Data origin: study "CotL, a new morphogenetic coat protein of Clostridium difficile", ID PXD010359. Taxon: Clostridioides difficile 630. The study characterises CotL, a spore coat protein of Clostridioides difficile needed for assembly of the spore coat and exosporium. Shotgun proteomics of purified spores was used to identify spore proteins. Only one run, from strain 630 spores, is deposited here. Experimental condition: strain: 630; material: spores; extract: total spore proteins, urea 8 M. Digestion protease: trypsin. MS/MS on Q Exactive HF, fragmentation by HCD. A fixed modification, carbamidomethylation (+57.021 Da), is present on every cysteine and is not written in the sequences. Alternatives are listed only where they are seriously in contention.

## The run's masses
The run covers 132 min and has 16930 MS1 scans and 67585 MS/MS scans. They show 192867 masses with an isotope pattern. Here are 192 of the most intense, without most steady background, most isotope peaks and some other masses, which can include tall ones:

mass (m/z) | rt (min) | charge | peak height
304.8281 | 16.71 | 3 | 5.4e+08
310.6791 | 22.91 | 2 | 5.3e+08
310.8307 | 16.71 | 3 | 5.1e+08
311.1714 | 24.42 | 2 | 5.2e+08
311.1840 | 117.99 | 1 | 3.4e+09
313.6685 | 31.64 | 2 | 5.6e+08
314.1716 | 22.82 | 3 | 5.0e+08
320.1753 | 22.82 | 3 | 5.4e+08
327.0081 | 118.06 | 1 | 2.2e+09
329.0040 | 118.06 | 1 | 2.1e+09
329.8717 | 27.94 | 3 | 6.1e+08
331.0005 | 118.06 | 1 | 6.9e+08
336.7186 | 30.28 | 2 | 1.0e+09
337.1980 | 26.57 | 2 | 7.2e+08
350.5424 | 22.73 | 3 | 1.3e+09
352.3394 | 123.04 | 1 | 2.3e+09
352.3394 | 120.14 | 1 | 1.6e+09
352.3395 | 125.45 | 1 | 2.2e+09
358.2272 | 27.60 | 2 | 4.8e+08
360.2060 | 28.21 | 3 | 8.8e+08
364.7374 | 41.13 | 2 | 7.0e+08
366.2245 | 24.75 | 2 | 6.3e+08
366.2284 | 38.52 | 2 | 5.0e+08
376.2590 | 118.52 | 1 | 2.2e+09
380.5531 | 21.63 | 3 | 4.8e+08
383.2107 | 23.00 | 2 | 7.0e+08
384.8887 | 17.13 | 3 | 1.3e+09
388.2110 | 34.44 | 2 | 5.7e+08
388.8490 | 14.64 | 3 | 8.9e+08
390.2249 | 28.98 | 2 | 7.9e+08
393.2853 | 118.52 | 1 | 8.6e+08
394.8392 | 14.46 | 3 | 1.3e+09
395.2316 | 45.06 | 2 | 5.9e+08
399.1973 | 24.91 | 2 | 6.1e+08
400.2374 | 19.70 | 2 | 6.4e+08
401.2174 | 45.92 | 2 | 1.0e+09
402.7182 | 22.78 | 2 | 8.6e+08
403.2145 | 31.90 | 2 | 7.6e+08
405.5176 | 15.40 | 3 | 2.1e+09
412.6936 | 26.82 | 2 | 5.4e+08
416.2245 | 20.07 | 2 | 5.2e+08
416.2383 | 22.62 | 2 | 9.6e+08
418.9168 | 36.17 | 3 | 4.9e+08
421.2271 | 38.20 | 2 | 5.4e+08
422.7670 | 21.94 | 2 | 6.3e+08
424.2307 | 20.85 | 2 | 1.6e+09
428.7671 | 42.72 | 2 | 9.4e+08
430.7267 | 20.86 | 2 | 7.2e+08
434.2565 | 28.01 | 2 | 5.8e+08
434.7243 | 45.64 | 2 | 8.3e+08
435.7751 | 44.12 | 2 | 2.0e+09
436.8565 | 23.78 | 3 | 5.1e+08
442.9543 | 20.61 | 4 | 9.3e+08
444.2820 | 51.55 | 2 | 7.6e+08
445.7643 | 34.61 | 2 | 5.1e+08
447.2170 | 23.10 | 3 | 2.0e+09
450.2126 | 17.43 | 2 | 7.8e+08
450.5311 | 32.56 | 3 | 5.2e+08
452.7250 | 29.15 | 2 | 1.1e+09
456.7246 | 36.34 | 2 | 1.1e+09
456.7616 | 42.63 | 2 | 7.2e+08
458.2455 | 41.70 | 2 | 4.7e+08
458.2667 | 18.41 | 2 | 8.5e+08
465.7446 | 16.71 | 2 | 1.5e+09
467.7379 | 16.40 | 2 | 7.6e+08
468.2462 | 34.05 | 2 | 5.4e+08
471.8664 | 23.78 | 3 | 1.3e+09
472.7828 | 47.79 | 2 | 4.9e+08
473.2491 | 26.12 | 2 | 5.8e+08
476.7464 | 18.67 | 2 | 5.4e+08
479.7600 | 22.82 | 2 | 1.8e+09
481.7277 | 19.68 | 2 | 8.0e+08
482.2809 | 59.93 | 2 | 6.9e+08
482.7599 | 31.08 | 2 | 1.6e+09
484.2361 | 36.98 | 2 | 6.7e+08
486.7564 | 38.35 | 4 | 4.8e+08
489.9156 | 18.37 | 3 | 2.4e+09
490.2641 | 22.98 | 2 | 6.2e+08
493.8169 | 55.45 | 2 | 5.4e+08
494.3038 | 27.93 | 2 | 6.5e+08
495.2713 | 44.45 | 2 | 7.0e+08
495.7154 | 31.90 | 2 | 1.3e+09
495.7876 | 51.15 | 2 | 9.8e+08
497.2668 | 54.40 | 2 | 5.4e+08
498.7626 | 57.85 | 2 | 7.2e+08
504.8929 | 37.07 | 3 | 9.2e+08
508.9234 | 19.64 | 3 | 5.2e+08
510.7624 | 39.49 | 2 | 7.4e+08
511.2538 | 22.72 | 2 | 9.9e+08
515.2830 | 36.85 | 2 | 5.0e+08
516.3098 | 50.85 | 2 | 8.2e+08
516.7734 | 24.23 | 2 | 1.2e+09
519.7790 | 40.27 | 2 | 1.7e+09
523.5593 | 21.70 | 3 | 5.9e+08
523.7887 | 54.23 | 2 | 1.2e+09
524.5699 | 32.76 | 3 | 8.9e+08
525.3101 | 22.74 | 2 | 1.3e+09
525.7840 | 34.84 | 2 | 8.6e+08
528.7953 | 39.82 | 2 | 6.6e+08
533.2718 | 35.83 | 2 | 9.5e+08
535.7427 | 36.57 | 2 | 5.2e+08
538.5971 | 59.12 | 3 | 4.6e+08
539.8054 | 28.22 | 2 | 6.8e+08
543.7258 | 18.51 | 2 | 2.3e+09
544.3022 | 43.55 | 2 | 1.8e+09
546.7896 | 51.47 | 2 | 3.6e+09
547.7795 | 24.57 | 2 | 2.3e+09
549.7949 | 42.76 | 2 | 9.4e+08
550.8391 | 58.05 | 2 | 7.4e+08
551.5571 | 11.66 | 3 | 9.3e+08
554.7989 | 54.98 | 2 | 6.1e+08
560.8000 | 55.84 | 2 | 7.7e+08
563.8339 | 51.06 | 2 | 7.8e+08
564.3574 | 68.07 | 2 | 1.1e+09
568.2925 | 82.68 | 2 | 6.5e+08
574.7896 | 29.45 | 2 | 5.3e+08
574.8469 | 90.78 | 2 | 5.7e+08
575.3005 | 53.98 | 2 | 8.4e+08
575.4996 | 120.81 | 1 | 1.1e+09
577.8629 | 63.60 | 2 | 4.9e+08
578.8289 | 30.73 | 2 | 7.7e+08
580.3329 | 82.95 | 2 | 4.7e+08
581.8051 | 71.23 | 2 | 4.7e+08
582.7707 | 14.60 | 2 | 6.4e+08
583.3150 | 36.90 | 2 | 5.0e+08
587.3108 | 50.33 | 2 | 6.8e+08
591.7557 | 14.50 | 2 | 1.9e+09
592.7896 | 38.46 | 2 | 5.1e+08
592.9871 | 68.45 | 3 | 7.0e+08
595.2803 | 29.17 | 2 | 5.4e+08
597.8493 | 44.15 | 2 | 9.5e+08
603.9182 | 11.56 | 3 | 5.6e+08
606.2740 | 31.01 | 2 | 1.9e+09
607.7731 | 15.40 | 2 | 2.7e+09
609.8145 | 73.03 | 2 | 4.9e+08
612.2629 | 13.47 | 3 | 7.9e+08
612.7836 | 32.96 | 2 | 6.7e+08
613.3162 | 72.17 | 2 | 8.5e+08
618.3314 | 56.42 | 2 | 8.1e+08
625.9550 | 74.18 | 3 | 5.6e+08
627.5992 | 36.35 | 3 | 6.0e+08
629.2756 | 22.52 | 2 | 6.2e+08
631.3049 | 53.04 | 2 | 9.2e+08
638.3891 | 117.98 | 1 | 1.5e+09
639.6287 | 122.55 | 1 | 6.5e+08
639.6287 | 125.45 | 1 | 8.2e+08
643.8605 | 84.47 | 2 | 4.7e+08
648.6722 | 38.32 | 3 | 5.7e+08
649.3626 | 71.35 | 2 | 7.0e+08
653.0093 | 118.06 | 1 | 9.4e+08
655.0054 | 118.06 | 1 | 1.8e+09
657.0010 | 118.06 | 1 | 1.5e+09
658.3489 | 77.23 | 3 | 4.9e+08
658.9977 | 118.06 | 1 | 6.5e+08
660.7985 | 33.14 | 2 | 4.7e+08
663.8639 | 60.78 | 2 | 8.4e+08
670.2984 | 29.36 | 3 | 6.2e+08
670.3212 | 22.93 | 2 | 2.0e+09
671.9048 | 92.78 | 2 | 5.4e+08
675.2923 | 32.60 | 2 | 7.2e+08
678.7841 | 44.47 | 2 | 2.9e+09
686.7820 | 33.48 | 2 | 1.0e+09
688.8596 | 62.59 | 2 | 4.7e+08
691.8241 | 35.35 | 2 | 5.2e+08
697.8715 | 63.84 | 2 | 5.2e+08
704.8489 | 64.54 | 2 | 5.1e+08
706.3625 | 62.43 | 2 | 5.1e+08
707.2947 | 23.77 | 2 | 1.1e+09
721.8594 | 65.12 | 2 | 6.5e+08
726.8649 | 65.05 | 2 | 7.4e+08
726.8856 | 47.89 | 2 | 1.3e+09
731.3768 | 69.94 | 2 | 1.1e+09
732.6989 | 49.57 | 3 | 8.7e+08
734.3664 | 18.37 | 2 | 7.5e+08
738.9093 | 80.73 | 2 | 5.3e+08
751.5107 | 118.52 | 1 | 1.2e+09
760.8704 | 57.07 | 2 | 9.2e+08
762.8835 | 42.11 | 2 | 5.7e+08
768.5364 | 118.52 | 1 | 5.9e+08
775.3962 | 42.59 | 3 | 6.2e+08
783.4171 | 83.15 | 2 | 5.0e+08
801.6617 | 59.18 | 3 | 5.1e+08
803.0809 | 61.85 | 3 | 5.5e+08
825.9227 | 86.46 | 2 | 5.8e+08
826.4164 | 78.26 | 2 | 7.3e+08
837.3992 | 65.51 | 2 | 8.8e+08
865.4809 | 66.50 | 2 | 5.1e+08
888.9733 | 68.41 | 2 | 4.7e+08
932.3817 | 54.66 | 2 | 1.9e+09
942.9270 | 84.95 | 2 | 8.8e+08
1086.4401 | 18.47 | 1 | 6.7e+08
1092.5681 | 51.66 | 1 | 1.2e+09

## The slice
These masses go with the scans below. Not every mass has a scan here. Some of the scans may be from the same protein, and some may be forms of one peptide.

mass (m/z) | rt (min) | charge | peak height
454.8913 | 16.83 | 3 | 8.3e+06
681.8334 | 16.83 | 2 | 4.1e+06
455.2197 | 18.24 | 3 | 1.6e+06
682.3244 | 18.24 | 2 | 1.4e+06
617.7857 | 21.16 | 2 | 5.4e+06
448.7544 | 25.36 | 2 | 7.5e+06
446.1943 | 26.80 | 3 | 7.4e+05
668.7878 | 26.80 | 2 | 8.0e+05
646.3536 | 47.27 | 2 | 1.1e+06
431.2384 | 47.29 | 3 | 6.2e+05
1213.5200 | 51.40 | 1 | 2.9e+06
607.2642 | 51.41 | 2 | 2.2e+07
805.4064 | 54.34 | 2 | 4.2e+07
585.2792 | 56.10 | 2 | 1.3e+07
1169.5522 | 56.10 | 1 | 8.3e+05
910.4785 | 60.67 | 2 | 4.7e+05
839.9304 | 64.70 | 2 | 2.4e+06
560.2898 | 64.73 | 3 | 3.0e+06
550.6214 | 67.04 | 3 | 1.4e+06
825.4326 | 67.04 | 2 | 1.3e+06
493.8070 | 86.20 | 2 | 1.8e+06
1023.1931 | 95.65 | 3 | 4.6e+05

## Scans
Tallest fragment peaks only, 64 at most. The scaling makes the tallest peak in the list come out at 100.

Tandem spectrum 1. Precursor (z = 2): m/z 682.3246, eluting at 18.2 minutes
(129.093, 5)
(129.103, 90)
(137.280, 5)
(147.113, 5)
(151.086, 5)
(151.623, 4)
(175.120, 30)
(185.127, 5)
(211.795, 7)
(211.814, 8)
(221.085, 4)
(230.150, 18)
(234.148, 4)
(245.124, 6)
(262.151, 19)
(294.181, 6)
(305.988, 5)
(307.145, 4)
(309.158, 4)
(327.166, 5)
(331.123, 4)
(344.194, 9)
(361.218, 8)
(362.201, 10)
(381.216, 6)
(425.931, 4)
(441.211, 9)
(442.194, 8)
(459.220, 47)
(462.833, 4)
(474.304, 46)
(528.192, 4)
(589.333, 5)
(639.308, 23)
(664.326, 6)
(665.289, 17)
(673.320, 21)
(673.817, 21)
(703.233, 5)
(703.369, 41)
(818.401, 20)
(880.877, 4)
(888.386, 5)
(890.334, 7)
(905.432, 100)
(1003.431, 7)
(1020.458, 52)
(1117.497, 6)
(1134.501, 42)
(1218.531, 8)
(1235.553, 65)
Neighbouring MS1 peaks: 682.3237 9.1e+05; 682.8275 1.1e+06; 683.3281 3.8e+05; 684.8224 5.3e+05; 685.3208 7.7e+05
Fragment matches:
mz,ion
175.12,y1
230.15,b2
245.12,y2-NH3
262.15,y2
327.17,b3-NH3
331.12,int(TNN[+0.9840])
344.19,b3
361.22,y3
441.21,b4-H2O
442.19,b4-NH3
459.22,b4
474.30,y4
589.33,y5
673.32,prec-H2O^2+
673.82,prec-NH3^2+
703.37,y6
818.40,y7
905.43,y8
1003.43,b9
1020.46,y9
1134.50,y10
1218.53,y11-NH3
1235.55,y11
Peptide: KTNN[+0.9840]SDNDLVSR, very high, 99%
Source protein: Uncharacterized protein (CD630_27520, Q183I7)

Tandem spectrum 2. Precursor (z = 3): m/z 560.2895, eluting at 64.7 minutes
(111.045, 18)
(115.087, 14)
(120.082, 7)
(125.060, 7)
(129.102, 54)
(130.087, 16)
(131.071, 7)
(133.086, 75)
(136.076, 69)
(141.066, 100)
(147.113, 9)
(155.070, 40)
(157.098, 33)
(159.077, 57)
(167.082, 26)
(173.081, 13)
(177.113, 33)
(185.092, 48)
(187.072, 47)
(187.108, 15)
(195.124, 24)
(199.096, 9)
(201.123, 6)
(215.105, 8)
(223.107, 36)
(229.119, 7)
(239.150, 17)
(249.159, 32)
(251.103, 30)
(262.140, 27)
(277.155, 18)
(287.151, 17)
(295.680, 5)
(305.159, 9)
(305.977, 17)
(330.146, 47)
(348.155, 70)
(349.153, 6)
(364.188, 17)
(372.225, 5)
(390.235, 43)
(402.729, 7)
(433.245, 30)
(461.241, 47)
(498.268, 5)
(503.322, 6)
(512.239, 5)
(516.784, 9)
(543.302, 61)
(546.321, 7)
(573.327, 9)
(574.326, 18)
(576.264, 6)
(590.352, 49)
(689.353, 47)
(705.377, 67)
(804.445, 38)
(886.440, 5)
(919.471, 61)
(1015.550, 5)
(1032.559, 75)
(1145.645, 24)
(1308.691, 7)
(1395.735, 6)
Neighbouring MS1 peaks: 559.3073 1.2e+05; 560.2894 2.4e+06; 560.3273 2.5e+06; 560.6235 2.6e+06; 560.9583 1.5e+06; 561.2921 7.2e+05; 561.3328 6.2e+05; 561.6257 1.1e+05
Fragment matches:
mz,ion
129.10,y1-H2O
130.09,y1-NH3
136.08,Imm-Y
147.11,y1
157.10,int(PS-CO)
159.08,a2
167.08,int(PS-H2O)
185.09,int(PS)
187.07,b2
187.11,y3-NH3^2+
201.12,int(SI)
215.11,int(DV)
223.11,int(SY-CO)
229.12,int(LD)
249.16,int(YI-CO)
251.10,int(SY)
262.14,y2
277.16,int(YI)
295.68,y5^2+
330.15,int(PSY-H2O)
348.16,int(PSY)
364.19,int(SYI)
372.23,y3-H2O
390.24,y3
402.73,y7^2+
461.24,int(PSYI)
498.27,y13^3+
503.32,y4
516.78,y9^2+
573.33,y10^2+
574.33,int(PSYIL)
590.35,y5
689.35,int(PSYILD)
705.38,y6
804.45,y7
919.47,y8
1032.56,y9
1145.65,y10
1308.69,y11
1395.74,y12
Peptide: ADPSYILDVDSIKDK, very high, 99%
Source protein: Uncharacterized protein (CD630_27520, Q183I7)

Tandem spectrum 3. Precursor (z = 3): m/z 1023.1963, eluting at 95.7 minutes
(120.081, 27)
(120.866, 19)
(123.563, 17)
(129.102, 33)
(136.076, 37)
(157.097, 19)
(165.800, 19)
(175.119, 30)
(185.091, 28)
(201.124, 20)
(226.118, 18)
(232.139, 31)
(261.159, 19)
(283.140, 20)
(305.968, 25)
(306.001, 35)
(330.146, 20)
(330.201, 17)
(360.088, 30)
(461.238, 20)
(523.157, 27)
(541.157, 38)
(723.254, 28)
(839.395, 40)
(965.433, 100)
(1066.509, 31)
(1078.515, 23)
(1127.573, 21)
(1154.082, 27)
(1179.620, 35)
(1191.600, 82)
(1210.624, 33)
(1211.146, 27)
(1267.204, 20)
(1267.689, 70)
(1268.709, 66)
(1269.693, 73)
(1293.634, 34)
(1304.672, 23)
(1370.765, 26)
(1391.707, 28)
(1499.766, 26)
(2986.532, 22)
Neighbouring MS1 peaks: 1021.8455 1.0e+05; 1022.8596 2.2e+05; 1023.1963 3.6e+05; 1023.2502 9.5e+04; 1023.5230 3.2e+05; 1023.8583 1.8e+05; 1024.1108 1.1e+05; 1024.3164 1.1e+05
Fragment matches:
mz,ion
136.08,Imm-Y
175.12,y1
839.40,y7
1066.51,y9
1154.08,y20^2+
1179.62,y10
1210.62,y21^2+
1267.20,y22^2+
Peptide: ADPSYILDVDSIKDKNILNLGYESIDR at M+1, high, 90%
Source protein: Uncharacterized protein (CD630_27520, Q183I7)

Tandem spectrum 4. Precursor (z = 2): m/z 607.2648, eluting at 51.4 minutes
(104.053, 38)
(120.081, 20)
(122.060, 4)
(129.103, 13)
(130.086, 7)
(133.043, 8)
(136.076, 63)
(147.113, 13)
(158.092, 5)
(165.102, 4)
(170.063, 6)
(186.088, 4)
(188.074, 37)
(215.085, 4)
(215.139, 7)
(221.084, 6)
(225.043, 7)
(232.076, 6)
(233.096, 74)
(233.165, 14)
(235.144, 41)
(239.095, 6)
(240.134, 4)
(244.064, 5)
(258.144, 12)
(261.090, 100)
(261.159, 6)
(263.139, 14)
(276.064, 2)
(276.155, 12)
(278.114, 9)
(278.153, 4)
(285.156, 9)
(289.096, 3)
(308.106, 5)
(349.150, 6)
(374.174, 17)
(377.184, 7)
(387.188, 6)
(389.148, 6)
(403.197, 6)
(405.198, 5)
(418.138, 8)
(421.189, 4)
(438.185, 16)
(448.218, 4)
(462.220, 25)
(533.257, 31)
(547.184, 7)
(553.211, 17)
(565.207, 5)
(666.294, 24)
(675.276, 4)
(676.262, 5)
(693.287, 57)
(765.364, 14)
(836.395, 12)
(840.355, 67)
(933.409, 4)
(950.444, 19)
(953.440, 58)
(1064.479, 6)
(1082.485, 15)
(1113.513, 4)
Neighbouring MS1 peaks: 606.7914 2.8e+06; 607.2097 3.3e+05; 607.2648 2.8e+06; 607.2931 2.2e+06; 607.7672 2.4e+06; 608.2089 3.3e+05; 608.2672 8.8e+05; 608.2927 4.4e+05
Fragment matches:
mz,ion
104.05,Imm-M
120.08,Imm-F
129.10,y1-H2O
130.09,y1-NH3
133.04,Imm-C(cam)
147.11,y1
232.08,int(CA)
233.10,a2
233.17,int(LF-CO)
258.14,y2-H2O
261.09,b2
261.16,int(LF)
276.16,y2
289.10,int(CAG)
308.11,int(FC)
374.17,b3
387.19,y3-H2O
405.20,y3
418.14,int(CAGE)
421.19,int(LFC)
462.22,y4
533.26,y5
675.28,y6-H2O
676.26,y6-NH3
693.29,y6
840.36,y7
953.44,y8
1064.48,y9-H2O
1082.49,y9
Peptide: MELFCAGEEK, very high, 99%
Source protein: Uncharacterized protein (CD630_27520, Q183I7)
Looks chimeric with: VYNAVLDCMK [z=2] - b2 263.14, y2 278.15, b3 377.18, y3 438.19, b4 448.22, y4 553.21, y5 666.29, y6 765.36, y8 950.44, y9 1113.51

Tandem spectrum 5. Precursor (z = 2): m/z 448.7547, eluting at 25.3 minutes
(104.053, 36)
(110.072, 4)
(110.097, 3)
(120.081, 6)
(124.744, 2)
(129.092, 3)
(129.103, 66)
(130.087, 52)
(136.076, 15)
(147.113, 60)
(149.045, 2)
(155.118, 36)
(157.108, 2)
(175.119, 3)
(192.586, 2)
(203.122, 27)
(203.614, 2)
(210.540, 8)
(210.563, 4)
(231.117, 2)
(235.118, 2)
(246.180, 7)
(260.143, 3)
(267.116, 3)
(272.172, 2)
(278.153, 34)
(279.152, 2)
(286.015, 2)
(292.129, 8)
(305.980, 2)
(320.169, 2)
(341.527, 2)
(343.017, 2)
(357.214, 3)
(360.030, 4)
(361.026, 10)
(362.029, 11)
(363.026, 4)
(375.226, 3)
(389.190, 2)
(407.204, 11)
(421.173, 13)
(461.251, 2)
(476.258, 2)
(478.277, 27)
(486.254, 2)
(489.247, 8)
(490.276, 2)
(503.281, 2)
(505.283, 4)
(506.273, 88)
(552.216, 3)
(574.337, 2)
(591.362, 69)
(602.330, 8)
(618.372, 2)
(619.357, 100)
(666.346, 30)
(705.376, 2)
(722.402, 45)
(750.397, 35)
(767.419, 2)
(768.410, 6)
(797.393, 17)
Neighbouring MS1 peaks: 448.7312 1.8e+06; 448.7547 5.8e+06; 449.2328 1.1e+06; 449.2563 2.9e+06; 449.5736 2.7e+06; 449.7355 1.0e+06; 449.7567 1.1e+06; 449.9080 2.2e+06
Fragment matches:
mz,ion
104.05,Imm-M
129.10,y1-H2O
130.09,y1-NH3
136.08,Imm-Y
147.11,y1
260.14,y2-H2O
278.15,y2
320.17,b2
389.19,b3-H2O
407.20,b3
478.28,a4
489.25,b4-NH3
506.27,b4
591.36,a5
602.33,b5-NH3
619.36,b5
722.40,a6
750.40,b6
Peptide: RYSVIMK, very high, 98%
Source protein: Uncharacterized protein (CD630_27520, Q183I7)

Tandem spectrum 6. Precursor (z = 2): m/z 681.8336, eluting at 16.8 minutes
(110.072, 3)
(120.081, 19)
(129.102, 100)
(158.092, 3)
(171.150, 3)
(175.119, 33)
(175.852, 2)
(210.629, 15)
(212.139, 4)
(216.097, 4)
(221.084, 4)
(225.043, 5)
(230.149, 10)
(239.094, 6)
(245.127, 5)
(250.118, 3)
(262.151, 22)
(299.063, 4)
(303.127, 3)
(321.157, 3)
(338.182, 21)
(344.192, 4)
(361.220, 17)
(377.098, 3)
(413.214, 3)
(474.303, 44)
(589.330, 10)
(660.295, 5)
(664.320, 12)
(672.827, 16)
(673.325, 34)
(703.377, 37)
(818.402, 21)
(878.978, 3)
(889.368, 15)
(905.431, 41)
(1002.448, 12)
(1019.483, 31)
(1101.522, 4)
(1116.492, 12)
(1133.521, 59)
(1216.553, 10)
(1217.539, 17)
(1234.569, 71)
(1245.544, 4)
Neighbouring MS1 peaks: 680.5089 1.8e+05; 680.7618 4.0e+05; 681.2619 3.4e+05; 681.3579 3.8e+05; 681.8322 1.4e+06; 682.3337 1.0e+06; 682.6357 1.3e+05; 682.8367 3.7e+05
Compared with scan 1, the neutral mass is about 0.98 Da lighter. Shared peaks include that scan's y1, y2, y3, y4, y5, y6, y7 and y8. Moved by the same mass: scan 1's b9 to 1002.45, y9 to 1019.48, y10 to 1133.52, y11 to 1234.57.
Fragment matches:
mz,ion
158.09,y1-NH3
175.12,y1
212.14,b2-H2O
216.10,int(TN)
230.15,b2
245.13,y2-NH3
262.15,y2
344.19,b3
361.22,y3
474.30,y4
589.33,y5
660.30,b6
672.83,prec-H2O^2+
673.33,prec-NH3^2+
703.38,y6
818.40,y7
889.37,b8
905.43,y8
1002.45,b9
1019.48,y9
1101.52,b10
1116.49,y10-NH3
1133.52,y10
1216.55,y11-H2O
1217.54,y11-NH3
1234.57,y11
Peptide: KTNNSDNDLVSR, very high, 99%
Source protein: Uncharacterized protein (CD630_27520, Q183I7)

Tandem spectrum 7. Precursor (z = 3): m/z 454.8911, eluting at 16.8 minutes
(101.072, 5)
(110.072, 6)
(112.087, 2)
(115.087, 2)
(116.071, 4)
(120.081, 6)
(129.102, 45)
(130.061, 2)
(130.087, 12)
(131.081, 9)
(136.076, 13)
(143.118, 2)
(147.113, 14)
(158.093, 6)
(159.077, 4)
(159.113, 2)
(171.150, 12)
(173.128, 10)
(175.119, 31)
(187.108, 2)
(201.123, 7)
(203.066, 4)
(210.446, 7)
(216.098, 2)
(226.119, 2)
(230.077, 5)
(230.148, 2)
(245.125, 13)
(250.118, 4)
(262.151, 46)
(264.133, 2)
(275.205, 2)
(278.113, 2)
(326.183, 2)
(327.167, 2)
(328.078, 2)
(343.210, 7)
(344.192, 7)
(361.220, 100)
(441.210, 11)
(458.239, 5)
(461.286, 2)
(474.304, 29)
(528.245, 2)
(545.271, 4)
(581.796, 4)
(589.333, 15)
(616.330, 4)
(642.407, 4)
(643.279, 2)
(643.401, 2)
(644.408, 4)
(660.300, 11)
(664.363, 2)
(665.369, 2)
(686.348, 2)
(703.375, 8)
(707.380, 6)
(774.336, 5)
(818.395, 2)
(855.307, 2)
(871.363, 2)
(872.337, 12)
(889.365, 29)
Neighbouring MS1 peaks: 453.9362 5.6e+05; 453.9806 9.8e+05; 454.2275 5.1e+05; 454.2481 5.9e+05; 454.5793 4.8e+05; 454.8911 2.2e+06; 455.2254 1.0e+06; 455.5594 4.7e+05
The same neutral mass as scan 6, at another charge and at about the same time. Recurring here: that scan's b8, y1, y2, y3, y4, y5, y6 and y7.
Fragment matches:
mz,ion
112.09,Imm-R-NH3
158.09,y1-NH3
159.11,int(VS-CO)
175.12,y1
187.11,int(VS)
203.07,int(SD)
216.10,int(TN)
230.08,int(DN)
230.15,b2
245.13,y2-NH3
262.15,y2
264.13,b5-H2O^2+
326.18,b3-H2O
327.17,b3-NH3
343.21,y3-H2O
344.19,b3
361.22,y3
441.21,b4-NH3
458.24,b4
474.30,y4
528.25,b5-NH3
545.27,b5
589.33,y5
643.28,b6-NH3
660.30,b6
686.35,y6-NH3
703.38,y6
774.34,b7
818.40,y7
871.36,b8-H2O
872.34,b8-NH3
889.37,b8
Peptide: KTNNSDNDLVSR, very high, 99%
Source protein: Uncharacterized protein (CD630_27520, Q183I7)

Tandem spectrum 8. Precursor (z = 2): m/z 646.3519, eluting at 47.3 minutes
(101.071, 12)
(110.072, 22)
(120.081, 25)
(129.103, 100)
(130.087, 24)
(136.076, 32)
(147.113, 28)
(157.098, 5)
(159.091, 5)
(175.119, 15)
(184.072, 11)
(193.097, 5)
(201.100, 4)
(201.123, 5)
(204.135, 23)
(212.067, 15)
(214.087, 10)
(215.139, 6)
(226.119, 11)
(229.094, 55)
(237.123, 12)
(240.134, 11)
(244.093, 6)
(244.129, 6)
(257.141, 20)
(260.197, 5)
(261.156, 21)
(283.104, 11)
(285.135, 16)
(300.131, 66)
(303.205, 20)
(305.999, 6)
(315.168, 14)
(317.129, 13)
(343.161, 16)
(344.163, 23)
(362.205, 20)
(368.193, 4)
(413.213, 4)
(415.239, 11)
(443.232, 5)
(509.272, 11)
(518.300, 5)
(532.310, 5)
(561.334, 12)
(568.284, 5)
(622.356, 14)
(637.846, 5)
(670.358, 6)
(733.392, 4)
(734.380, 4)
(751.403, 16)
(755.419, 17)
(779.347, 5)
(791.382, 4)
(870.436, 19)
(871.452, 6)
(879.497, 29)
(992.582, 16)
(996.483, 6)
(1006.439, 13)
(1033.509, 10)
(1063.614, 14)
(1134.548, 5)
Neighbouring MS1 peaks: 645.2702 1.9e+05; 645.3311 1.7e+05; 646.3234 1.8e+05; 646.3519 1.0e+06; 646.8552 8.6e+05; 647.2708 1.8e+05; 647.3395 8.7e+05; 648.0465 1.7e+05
Fragment matches:
mz,ion
120.08,Imm-F
129.10,y1-H2O
130.09,y1-NH3
147.11,y1
201.10,a2
212.07,b2-NH3
229.09,b2
244.13,y2-NH3
261.16,y2
283.10,b3-NH3
300.13,b3
362.21,y3
413.21,b4
509.27,y4
518.30,int(KELF)
532.31,y9^2+
622.36,y5
637.85,prec-NH3^2+
670.36,b6
733.39,y6-H2O
734.38,y6-NH3
751.40,y6
879.50,y7
992.58,y8
1063.61,y9
Peptide: NNAIKELFTNK, very high, 99%
Source protein: Uncharacterized protein (CD630_27520, Q183I7)

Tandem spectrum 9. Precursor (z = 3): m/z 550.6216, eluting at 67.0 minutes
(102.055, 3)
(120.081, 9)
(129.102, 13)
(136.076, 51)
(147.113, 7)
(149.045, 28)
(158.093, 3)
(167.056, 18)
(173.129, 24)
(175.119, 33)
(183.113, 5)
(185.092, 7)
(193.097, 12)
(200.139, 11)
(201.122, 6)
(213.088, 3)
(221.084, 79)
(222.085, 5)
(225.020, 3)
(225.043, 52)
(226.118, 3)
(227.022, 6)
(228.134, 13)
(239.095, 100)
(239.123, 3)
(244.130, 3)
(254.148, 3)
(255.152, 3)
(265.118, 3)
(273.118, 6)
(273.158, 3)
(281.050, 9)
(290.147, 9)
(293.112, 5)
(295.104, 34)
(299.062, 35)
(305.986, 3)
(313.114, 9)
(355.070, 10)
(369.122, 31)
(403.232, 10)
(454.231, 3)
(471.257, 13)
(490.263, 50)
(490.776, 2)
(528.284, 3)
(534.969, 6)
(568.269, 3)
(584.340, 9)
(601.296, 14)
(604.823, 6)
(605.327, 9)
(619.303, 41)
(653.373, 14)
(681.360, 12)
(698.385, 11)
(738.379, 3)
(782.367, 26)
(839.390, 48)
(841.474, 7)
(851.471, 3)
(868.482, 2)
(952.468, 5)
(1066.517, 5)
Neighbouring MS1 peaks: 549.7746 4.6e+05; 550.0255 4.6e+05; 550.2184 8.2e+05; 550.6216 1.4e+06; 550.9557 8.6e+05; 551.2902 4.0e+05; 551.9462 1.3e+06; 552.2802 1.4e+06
Fragment matches:
mz,ion
102.06,Imm-E
136.08,Imm-Y
158.09,y1-NH3
175.12,y1
226.12,b2-H2O
244.13,b2
273.12,y2-NH3
290.15,y2
403.23,y3
454.23,b4-NH3
471.26,b4
490.26,y4
584.34,b5
601.30,y5-H2O
619.30,y5
681.36,b6-NH3
698.39,b6
738.38,b13^2+
782.37,y6
839.39,y7
851.47,b8-NH3
868.48,b8
952.47,y8
1066.52,y9
Peptide: DKNILNLGYESIDR, very high, 98%
Source protein: Uncharacterized protein (CD630_27520, Q183I7)

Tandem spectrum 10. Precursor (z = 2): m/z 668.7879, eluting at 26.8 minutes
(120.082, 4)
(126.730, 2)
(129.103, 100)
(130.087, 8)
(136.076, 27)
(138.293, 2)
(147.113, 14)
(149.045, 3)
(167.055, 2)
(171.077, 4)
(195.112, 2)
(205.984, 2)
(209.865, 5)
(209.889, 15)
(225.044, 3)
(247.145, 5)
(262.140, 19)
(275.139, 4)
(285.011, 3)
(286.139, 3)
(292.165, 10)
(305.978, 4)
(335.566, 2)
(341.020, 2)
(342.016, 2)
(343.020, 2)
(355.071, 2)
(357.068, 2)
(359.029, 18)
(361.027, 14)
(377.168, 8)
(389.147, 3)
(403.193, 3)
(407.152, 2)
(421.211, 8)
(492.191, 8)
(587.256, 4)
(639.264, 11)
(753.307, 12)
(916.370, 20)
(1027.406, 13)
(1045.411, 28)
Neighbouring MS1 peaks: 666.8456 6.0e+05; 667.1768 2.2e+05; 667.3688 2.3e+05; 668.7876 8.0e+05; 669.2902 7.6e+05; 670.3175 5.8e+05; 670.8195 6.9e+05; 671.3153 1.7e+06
Fragment matches:
mz,ion
120.08,Imm-F
129.10,y1-H2O
130.09,y1-NH3
136.08,Imm-Y
147.11,y1
262.14,y2
275.14,b2-NH3
292.17,b2
377.17,y3
403.19,b3-H2O
421.21,b3
492.19,y4
587.26,y9^2+
639.26,y5
753.31,y6
916.37,y7
1027.41,y8-H2O
1045.41,y8
Peptide: YKEYNFDDDK, very high, 99%
Source protein: Uncharacterized protein (CD630_27520, Q183I7)

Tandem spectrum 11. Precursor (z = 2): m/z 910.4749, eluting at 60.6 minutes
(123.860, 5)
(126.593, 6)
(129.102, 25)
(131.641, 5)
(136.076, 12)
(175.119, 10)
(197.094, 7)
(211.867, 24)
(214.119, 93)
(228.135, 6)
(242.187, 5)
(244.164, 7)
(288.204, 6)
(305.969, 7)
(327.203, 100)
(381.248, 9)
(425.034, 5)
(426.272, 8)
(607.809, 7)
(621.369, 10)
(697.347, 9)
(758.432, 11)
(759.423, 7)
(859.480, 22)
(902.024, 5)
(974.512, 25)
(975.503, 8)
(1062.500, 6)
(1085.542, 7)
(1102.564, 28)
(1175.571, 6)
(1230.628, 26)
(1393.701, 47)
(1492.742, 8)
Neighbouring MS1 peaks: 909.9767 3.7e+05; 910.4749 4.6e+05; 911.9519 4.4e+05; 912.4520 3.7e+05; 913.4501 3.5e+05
Fragment matches:
mz,ion
136.08,Imm-Y
175.12,y1
197.09,b2-NH3
214.12,b2
228.14,int(NL)
288.20,y2
327.20,b3
426.27,b4
621.37,y5
697.35,y11^2+
758.43,y6
859.48,y7
974.51,y8
1085.54,y9-NH3
1102.56,y9
1230.63,y10
1393.70,y11
1492.74,y12
Peptide: VNLVYQQDTHGYLLR at M+1, very high, 99%
Source protein: Uncharacterized protein (CD630_27520, Q183I7)

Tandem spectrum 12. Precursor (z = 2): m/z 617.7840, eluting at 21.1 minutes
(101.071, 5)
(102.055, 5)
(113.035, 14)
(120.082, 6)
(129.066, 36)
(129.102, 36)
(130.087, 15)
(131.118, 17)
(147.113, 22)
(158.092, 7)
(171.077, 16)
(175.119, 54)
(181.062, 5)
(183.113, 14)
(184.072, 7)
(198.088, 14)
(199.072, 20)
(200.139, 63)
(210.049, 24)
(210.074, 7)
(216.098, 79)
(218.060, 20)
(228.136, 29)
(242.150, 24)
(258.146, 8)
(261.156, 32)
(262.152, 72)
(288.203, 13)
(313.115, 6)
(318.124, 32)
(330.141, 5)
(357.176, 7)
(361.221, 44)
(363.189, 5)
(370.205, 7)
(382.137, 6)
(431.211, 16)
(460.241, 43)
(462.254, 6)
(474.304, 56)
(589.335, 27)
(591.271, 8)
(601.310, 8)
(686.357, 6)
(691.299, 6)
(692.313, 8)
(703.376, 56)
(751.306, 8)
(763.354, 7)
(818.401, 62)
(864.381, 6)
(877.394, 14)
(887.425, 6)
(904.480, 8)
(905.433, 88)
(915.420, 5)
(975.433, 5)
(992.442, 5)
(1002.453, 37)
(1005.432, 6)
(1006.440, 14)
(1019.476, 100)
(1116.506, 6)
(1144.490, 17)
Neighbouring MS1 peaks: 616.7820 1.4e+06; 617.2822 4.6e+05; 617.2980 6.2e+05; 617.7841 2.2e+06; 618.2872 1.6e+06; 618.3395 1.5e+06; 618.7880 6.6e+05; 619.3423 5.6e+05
Compared with scan 7, this peptide measures about 128.10 Da lighter. Recurring here: scan 7's y1, y2, y3, y4, y5, y6 and y7. Shifted by that mass: scan 7's b3 to 216.10 (b2 here), b4 to 330.14 (b3 here).
Fragment matches:
mz,ion
158.09,y1-NH3
175.12,y1
198.09,b2-H2O
199.07,b2-NH3
216.10,b2
262.15,y2
313.12,b3-NH3
330.14,b3
361.22,y3
474.30,y4
589.34,y5
686.36,y6-NH3
703.38,y6
818.40,y7
887.43,y8-H2O
905.43,y8
1002.45,y9-NH3
1019.48,y9
1116.51,y10-NH3
Peptide: TNNSDNDLVSR, very high, 99%
Source protein: Uncharacterized protein (CD630_27520, Q183I7)

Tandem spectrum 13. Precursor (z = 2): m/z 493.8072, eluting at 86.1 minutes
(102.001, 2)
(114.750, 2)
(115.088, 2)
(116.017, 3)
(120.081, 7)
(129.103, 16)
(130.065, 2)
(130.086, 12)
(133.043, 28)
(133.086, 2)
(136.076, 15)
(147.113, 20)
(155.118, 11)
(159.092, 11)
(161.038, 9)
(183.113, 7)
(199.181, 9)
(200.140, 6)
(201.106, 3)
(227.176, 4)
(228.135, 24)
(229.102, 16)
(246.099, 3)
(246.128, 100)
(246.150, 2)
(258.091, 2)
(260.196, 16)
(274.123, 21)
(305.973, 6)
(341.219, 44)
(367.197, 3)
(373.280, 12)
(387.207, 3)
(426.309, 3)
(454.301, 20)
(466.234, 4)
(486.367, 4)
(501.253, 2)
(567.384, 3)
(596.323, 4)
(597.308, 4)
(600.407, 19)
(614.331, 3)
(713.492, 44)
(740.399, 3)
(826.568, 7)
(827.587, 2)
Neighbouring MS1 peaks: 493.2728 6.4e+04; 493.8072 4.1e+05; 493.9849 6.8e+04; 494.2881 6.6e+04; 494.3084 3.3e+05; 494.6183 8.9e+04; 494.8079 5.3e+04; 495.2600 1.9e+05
Fragment matches:
mz,ion
129.10,y1-H2O
130.09,y1-NH3
133.04,a1
147.11,y1
199.18,int(LI-CO)
200.14,int(IN-CO)
227.18,int(LI)
228.14,int(IN)
246.13,a2
260.20,y2
274.12,b2
341.22,int(LIN)
373.28,y3
387.21,b3
454.30,int(LINI)
486.37,y4
501.25,b4
596.32,b5-H2O
597.31,b5-NH3
600.41,y5
614.33,b5
713.49,y6
826.57,y7
Peptide: CLINILLK, very high, 99%
Source protein: Uncharacterized protein (CD630_27520, Q183I7)

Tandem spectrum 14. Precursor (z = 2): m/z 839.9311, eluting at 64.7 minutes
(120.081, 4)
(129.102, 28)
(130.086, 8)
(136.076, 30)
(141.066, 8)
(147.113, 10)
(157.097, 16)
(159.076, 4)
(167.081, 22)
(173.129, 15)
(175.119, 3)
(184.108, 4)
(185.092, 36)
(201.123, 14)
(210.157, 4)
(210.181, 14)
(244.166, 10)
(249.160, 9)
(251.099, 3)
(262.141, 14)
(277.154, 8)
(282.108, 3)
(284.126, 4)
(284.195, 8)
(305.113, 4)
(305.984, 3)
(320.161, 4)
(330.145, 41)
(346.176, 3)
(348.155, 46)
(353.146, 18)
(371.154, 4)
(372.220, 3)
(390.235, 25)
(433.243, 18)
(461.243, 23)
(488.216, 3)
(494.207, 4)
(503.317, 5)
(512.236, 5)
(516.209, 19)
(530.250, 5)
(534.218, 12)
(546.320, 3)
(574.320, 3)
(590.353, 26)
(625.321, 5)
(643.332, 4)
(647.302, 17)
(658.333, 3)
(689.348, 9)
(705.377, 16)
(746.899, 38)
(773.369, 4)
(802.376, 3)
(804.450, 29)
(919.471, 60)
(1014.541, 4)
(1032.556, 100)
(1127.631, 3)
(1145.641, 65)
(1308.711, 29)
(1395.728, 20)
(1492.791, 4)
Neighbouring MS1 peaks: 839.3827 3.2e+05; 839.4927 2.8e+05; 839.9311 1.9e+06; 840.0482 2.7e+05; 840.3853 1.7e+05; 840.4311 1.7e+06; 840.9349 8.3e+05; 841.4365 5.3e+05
Same neutral mass as scan 2, in a different charge state and at about the same time. The peaks in common include scan 2's y5, y6, y7, y8, y9, y10, y11 and y12.
Fragment matches:
mz,ion
129.10,y1-H2O
130.09,y1-NH3
136.08,Imm-Y
147.11,y1
157.10,int(PS-CO)
159.08,a2
167.08,int(PS-H2O)
173.13,int(SI-CO)
185.09,int(PS)
201.12,int(SI)
249.16,int(YI-CO)
262.14,y2
277.15,int(YI)
284.13,b3
330.15,int(PSY-H2O)
348.16,int(PSY)
353.15,b4-H2O
371.15,b4
372.22,y3-H2O
390.24,y3
461.24,int(PSYI)
503.32,y4
516.21,b5-H2O
534.22,b5
574.32,int(PSYIL)
590.35,y5
647.30,b6
689.35,int(PSYILD)
705.38,y6
746.90,y13^2+
804.45,y7
919.47,y8
1014.54,y9-H2O
1032.56,y9
1127.63,y10-H2O
1145.64,y10
1308.71,y11
1395.73,y12
1492.79,y13
Peptide: ADPSYILDVDSIKDK, very high, 99%
Source protein: Uncharacterized protein (CD630_27520, Q183I7)

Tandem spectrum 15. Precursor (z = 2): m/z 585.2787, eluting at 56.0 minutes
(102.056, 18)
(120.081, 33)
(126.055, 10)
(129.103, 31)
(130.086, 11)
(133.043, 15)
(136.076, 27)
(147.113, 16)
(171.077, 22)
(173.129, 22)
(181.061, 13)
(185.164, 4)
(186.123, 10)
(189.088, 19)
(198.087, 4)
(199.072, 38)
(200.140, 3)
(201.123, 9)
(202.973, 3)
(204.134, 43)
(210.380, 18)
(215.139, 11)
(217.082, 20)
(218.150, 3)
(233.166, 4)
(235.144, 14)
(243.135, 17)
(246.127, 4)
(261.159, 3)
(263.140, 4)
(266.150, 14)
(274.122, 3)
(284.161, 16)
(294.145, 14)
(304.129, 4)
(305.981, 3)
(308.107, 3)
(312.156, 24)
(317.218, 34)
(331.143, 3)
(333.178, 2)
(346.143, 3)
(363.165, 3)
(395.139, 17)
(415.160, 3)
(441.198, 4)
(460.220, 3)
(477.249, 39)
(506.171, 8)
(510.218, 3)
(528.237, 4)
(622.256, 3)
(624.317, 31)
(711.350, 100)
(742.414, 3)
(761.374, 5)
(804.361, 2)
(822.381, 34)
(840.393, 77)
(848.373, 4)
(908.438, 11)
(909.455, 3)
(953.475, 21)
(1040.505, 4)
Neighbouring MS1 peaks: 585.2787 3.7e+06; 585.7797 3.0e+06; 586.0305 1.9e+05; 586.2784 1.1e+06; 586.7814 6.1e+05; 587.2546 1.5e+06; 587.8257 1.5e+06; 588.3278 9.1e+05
Fragment matches:
mz,ion
102.06,a1
120.08,Imm-F
129.10,y1-H2O
130.09,y1-NH3
133.04,Imm-C(cam)
147.11,y1
173.13,int(SI-CO)
186.12,y2-H2O
189.09,a2
199.07,b2-H2O
201.12,int(SI)
204.13,y2
215.14,int(IE-CO)
217.08,b2
243.14,int(IE)
246.13,int(CL-CO)
274.12,int(CL)
308.11,int(FC)
312.16,b3-H2O
317.22,y3
331.14,int(CLG)
395.14,int(SFC)
441.20,b4-H2O
460.22,y4-NH3
477.25,y4
624.32,y5
711.35,y6
822.38,y7-H2O
840.39,y7
953.48,y8
1040.51,y9
Peptide: ESIESFCLGK, very high, 99%
Source protein: Uncharacterized protein (CD630_27520, Q183I7)

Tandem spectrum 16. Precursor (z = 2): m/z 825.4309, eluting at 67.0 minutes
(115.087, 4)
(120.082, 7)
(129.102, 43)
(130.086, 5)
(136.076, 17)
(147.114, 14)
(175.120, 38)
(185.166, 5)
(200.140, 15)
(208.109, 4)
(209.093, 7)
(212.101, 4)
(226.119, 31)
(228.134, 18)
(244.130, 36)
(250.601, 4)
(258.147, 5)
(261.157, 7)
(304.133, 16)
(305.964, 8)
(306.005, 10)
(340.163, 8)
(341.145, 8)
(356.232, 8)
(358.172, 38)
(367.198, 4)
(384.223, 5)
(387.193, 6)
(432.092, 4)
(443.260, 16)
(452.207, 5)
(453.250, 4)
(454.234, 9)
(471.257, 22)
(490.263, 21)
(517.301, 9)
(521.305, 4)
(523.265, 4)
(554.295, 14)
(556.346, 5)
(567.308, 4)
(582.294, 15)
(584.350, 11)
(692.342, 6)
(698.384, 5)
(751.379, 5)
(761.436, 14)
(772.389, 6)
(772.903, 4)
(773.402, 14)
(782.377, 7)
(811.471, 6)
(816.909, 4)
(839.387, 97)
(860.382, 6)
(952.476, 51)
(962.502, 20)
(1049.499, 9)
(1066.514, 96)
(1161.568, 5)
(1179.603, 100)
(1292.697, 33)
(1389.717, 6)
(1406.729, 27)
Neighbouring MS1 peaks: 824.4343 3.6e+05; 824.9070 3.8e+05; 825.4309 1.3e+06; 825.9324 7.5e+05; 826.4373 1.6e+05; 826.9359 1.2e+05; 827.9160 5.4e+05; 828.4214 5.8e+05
The same neutral mass as scan 9, in a different charge state and at about the same time. Recurring here: scan 9's b5, b6, y1, y4, y6, y7, y8 and y9.
Fragment matches:
mz,ion
136.08,Imm-Y
175.12,y1
200.14,int(NI-CO)
226.12,b2-H2O
228.13,int(NI)
244.13,b2
340.16,b3-H2O
341.15,b3-NH3
356.23,int(KNI)
358.17,b3
443.26,a4
453.25,b4-H2O
454.23,b4-NH3
471.26,b4
490.26,y4
556.35,a5
567.31,b5-NH3
584.35,b5
698.38,b6
782.38,y6
811.47,b7
816.91,prec-NH3^2+
839.39,y7
952.48,y8
1049.50,y9-NH3
1066.51,y9
1179.60,y10
1292.70,y11
1389.72,y12-NH3
1406.73,y12
Peptide: DKNILNLGYESIDR, very high, 99%
Source protein: Uncharacterized protein (CD630_27520, Q183I7)

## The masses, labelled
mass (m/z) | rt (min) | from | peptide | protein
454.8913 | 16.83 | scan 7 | KTNNSDNDLVSR | Uncharacterized protein (Q183I7)
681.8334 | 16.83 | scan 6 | KTNNSDNDLVSR | Uncharacterized protein (Q183I7)
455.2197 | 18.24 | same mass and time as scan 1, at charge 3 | KTNN[+0.9840]SDNDLVSR | Uncharacterized protein (Q183I7)
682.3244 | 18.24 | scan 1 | KTNN[+0.9840]SDNDLVSR | Uncharacterized protein (Q183I7)
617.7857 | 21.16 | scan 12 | TNNSDNDLVSR | Uncharacterized protein (Q183I7)
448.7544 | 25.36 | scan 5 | RYSVIMK | Uncharacterized protein (Q183I7)
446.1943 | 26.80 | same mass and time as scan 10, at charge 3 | YKEYNFDDDK | Uncharacterized protein (Q183I7)
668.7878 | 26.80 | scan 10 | YKEYNFDDDK | Uncharacterized protein (Q183I7)
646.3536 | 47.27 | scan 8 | NNAIKELFTNK | Uncharacterized protein (Q183I7)
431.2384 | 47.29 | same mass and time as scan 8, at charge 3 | NNAIKELFTNK | Uncharacterized protein (Q183I7)
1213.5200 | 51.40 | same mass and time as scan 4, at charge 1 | MELFCAGEEK | Uncharacterized protein (Q183I7)
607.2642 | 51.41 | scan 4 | MELFCAGEEK | Uncharacterized protein (Q183I7)
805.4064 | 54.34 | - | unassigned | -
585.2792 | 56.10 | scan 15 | ESIESFCLGK | Uncharacterized protein (Q183I7)
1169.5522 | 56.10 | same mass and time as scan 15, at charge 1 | ESIESFCLGK | Uncharacterized protein (Q183I7)
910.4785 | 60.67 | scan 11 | VNLVYQQDTHGYLLR at M+1 | Uncharacterized protein (Q183I7)
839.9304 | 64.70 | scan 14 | ADPSYILDVDSIKDK | Uncharacterized protein (Q183I7)
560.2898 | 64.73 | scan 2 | ADPSYILDVDSIKDK | Uncharacterized protein (Q183I7)
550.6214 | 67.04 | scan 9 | DKNILNLGYESIDR | Uncharacterized protein (Q183I7)
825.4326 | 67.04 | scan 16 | DKNILNLGYESIDR | Uncharacterized protein (Q183I7)
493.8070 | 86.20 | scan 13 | CLINILLK | Uncharacterized protein (Q183I7)
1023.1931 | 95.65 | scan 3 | ADPSYILDVDSIKDKNILNLGYESIDR at M+1 | Uncharacterized protein (Q183I7)

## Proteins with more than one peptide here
- Scans 1, 2, 3, 4, 5, 6, 7, 8, 9, 10, 11, 12, 13, 14, 15 and 16: 12 peptides of Uncharacterized protein (CD630_27520, Q183I7). These scans cover residues 45-54, 86-100, 123-177 and 187-216 of its 221 residues.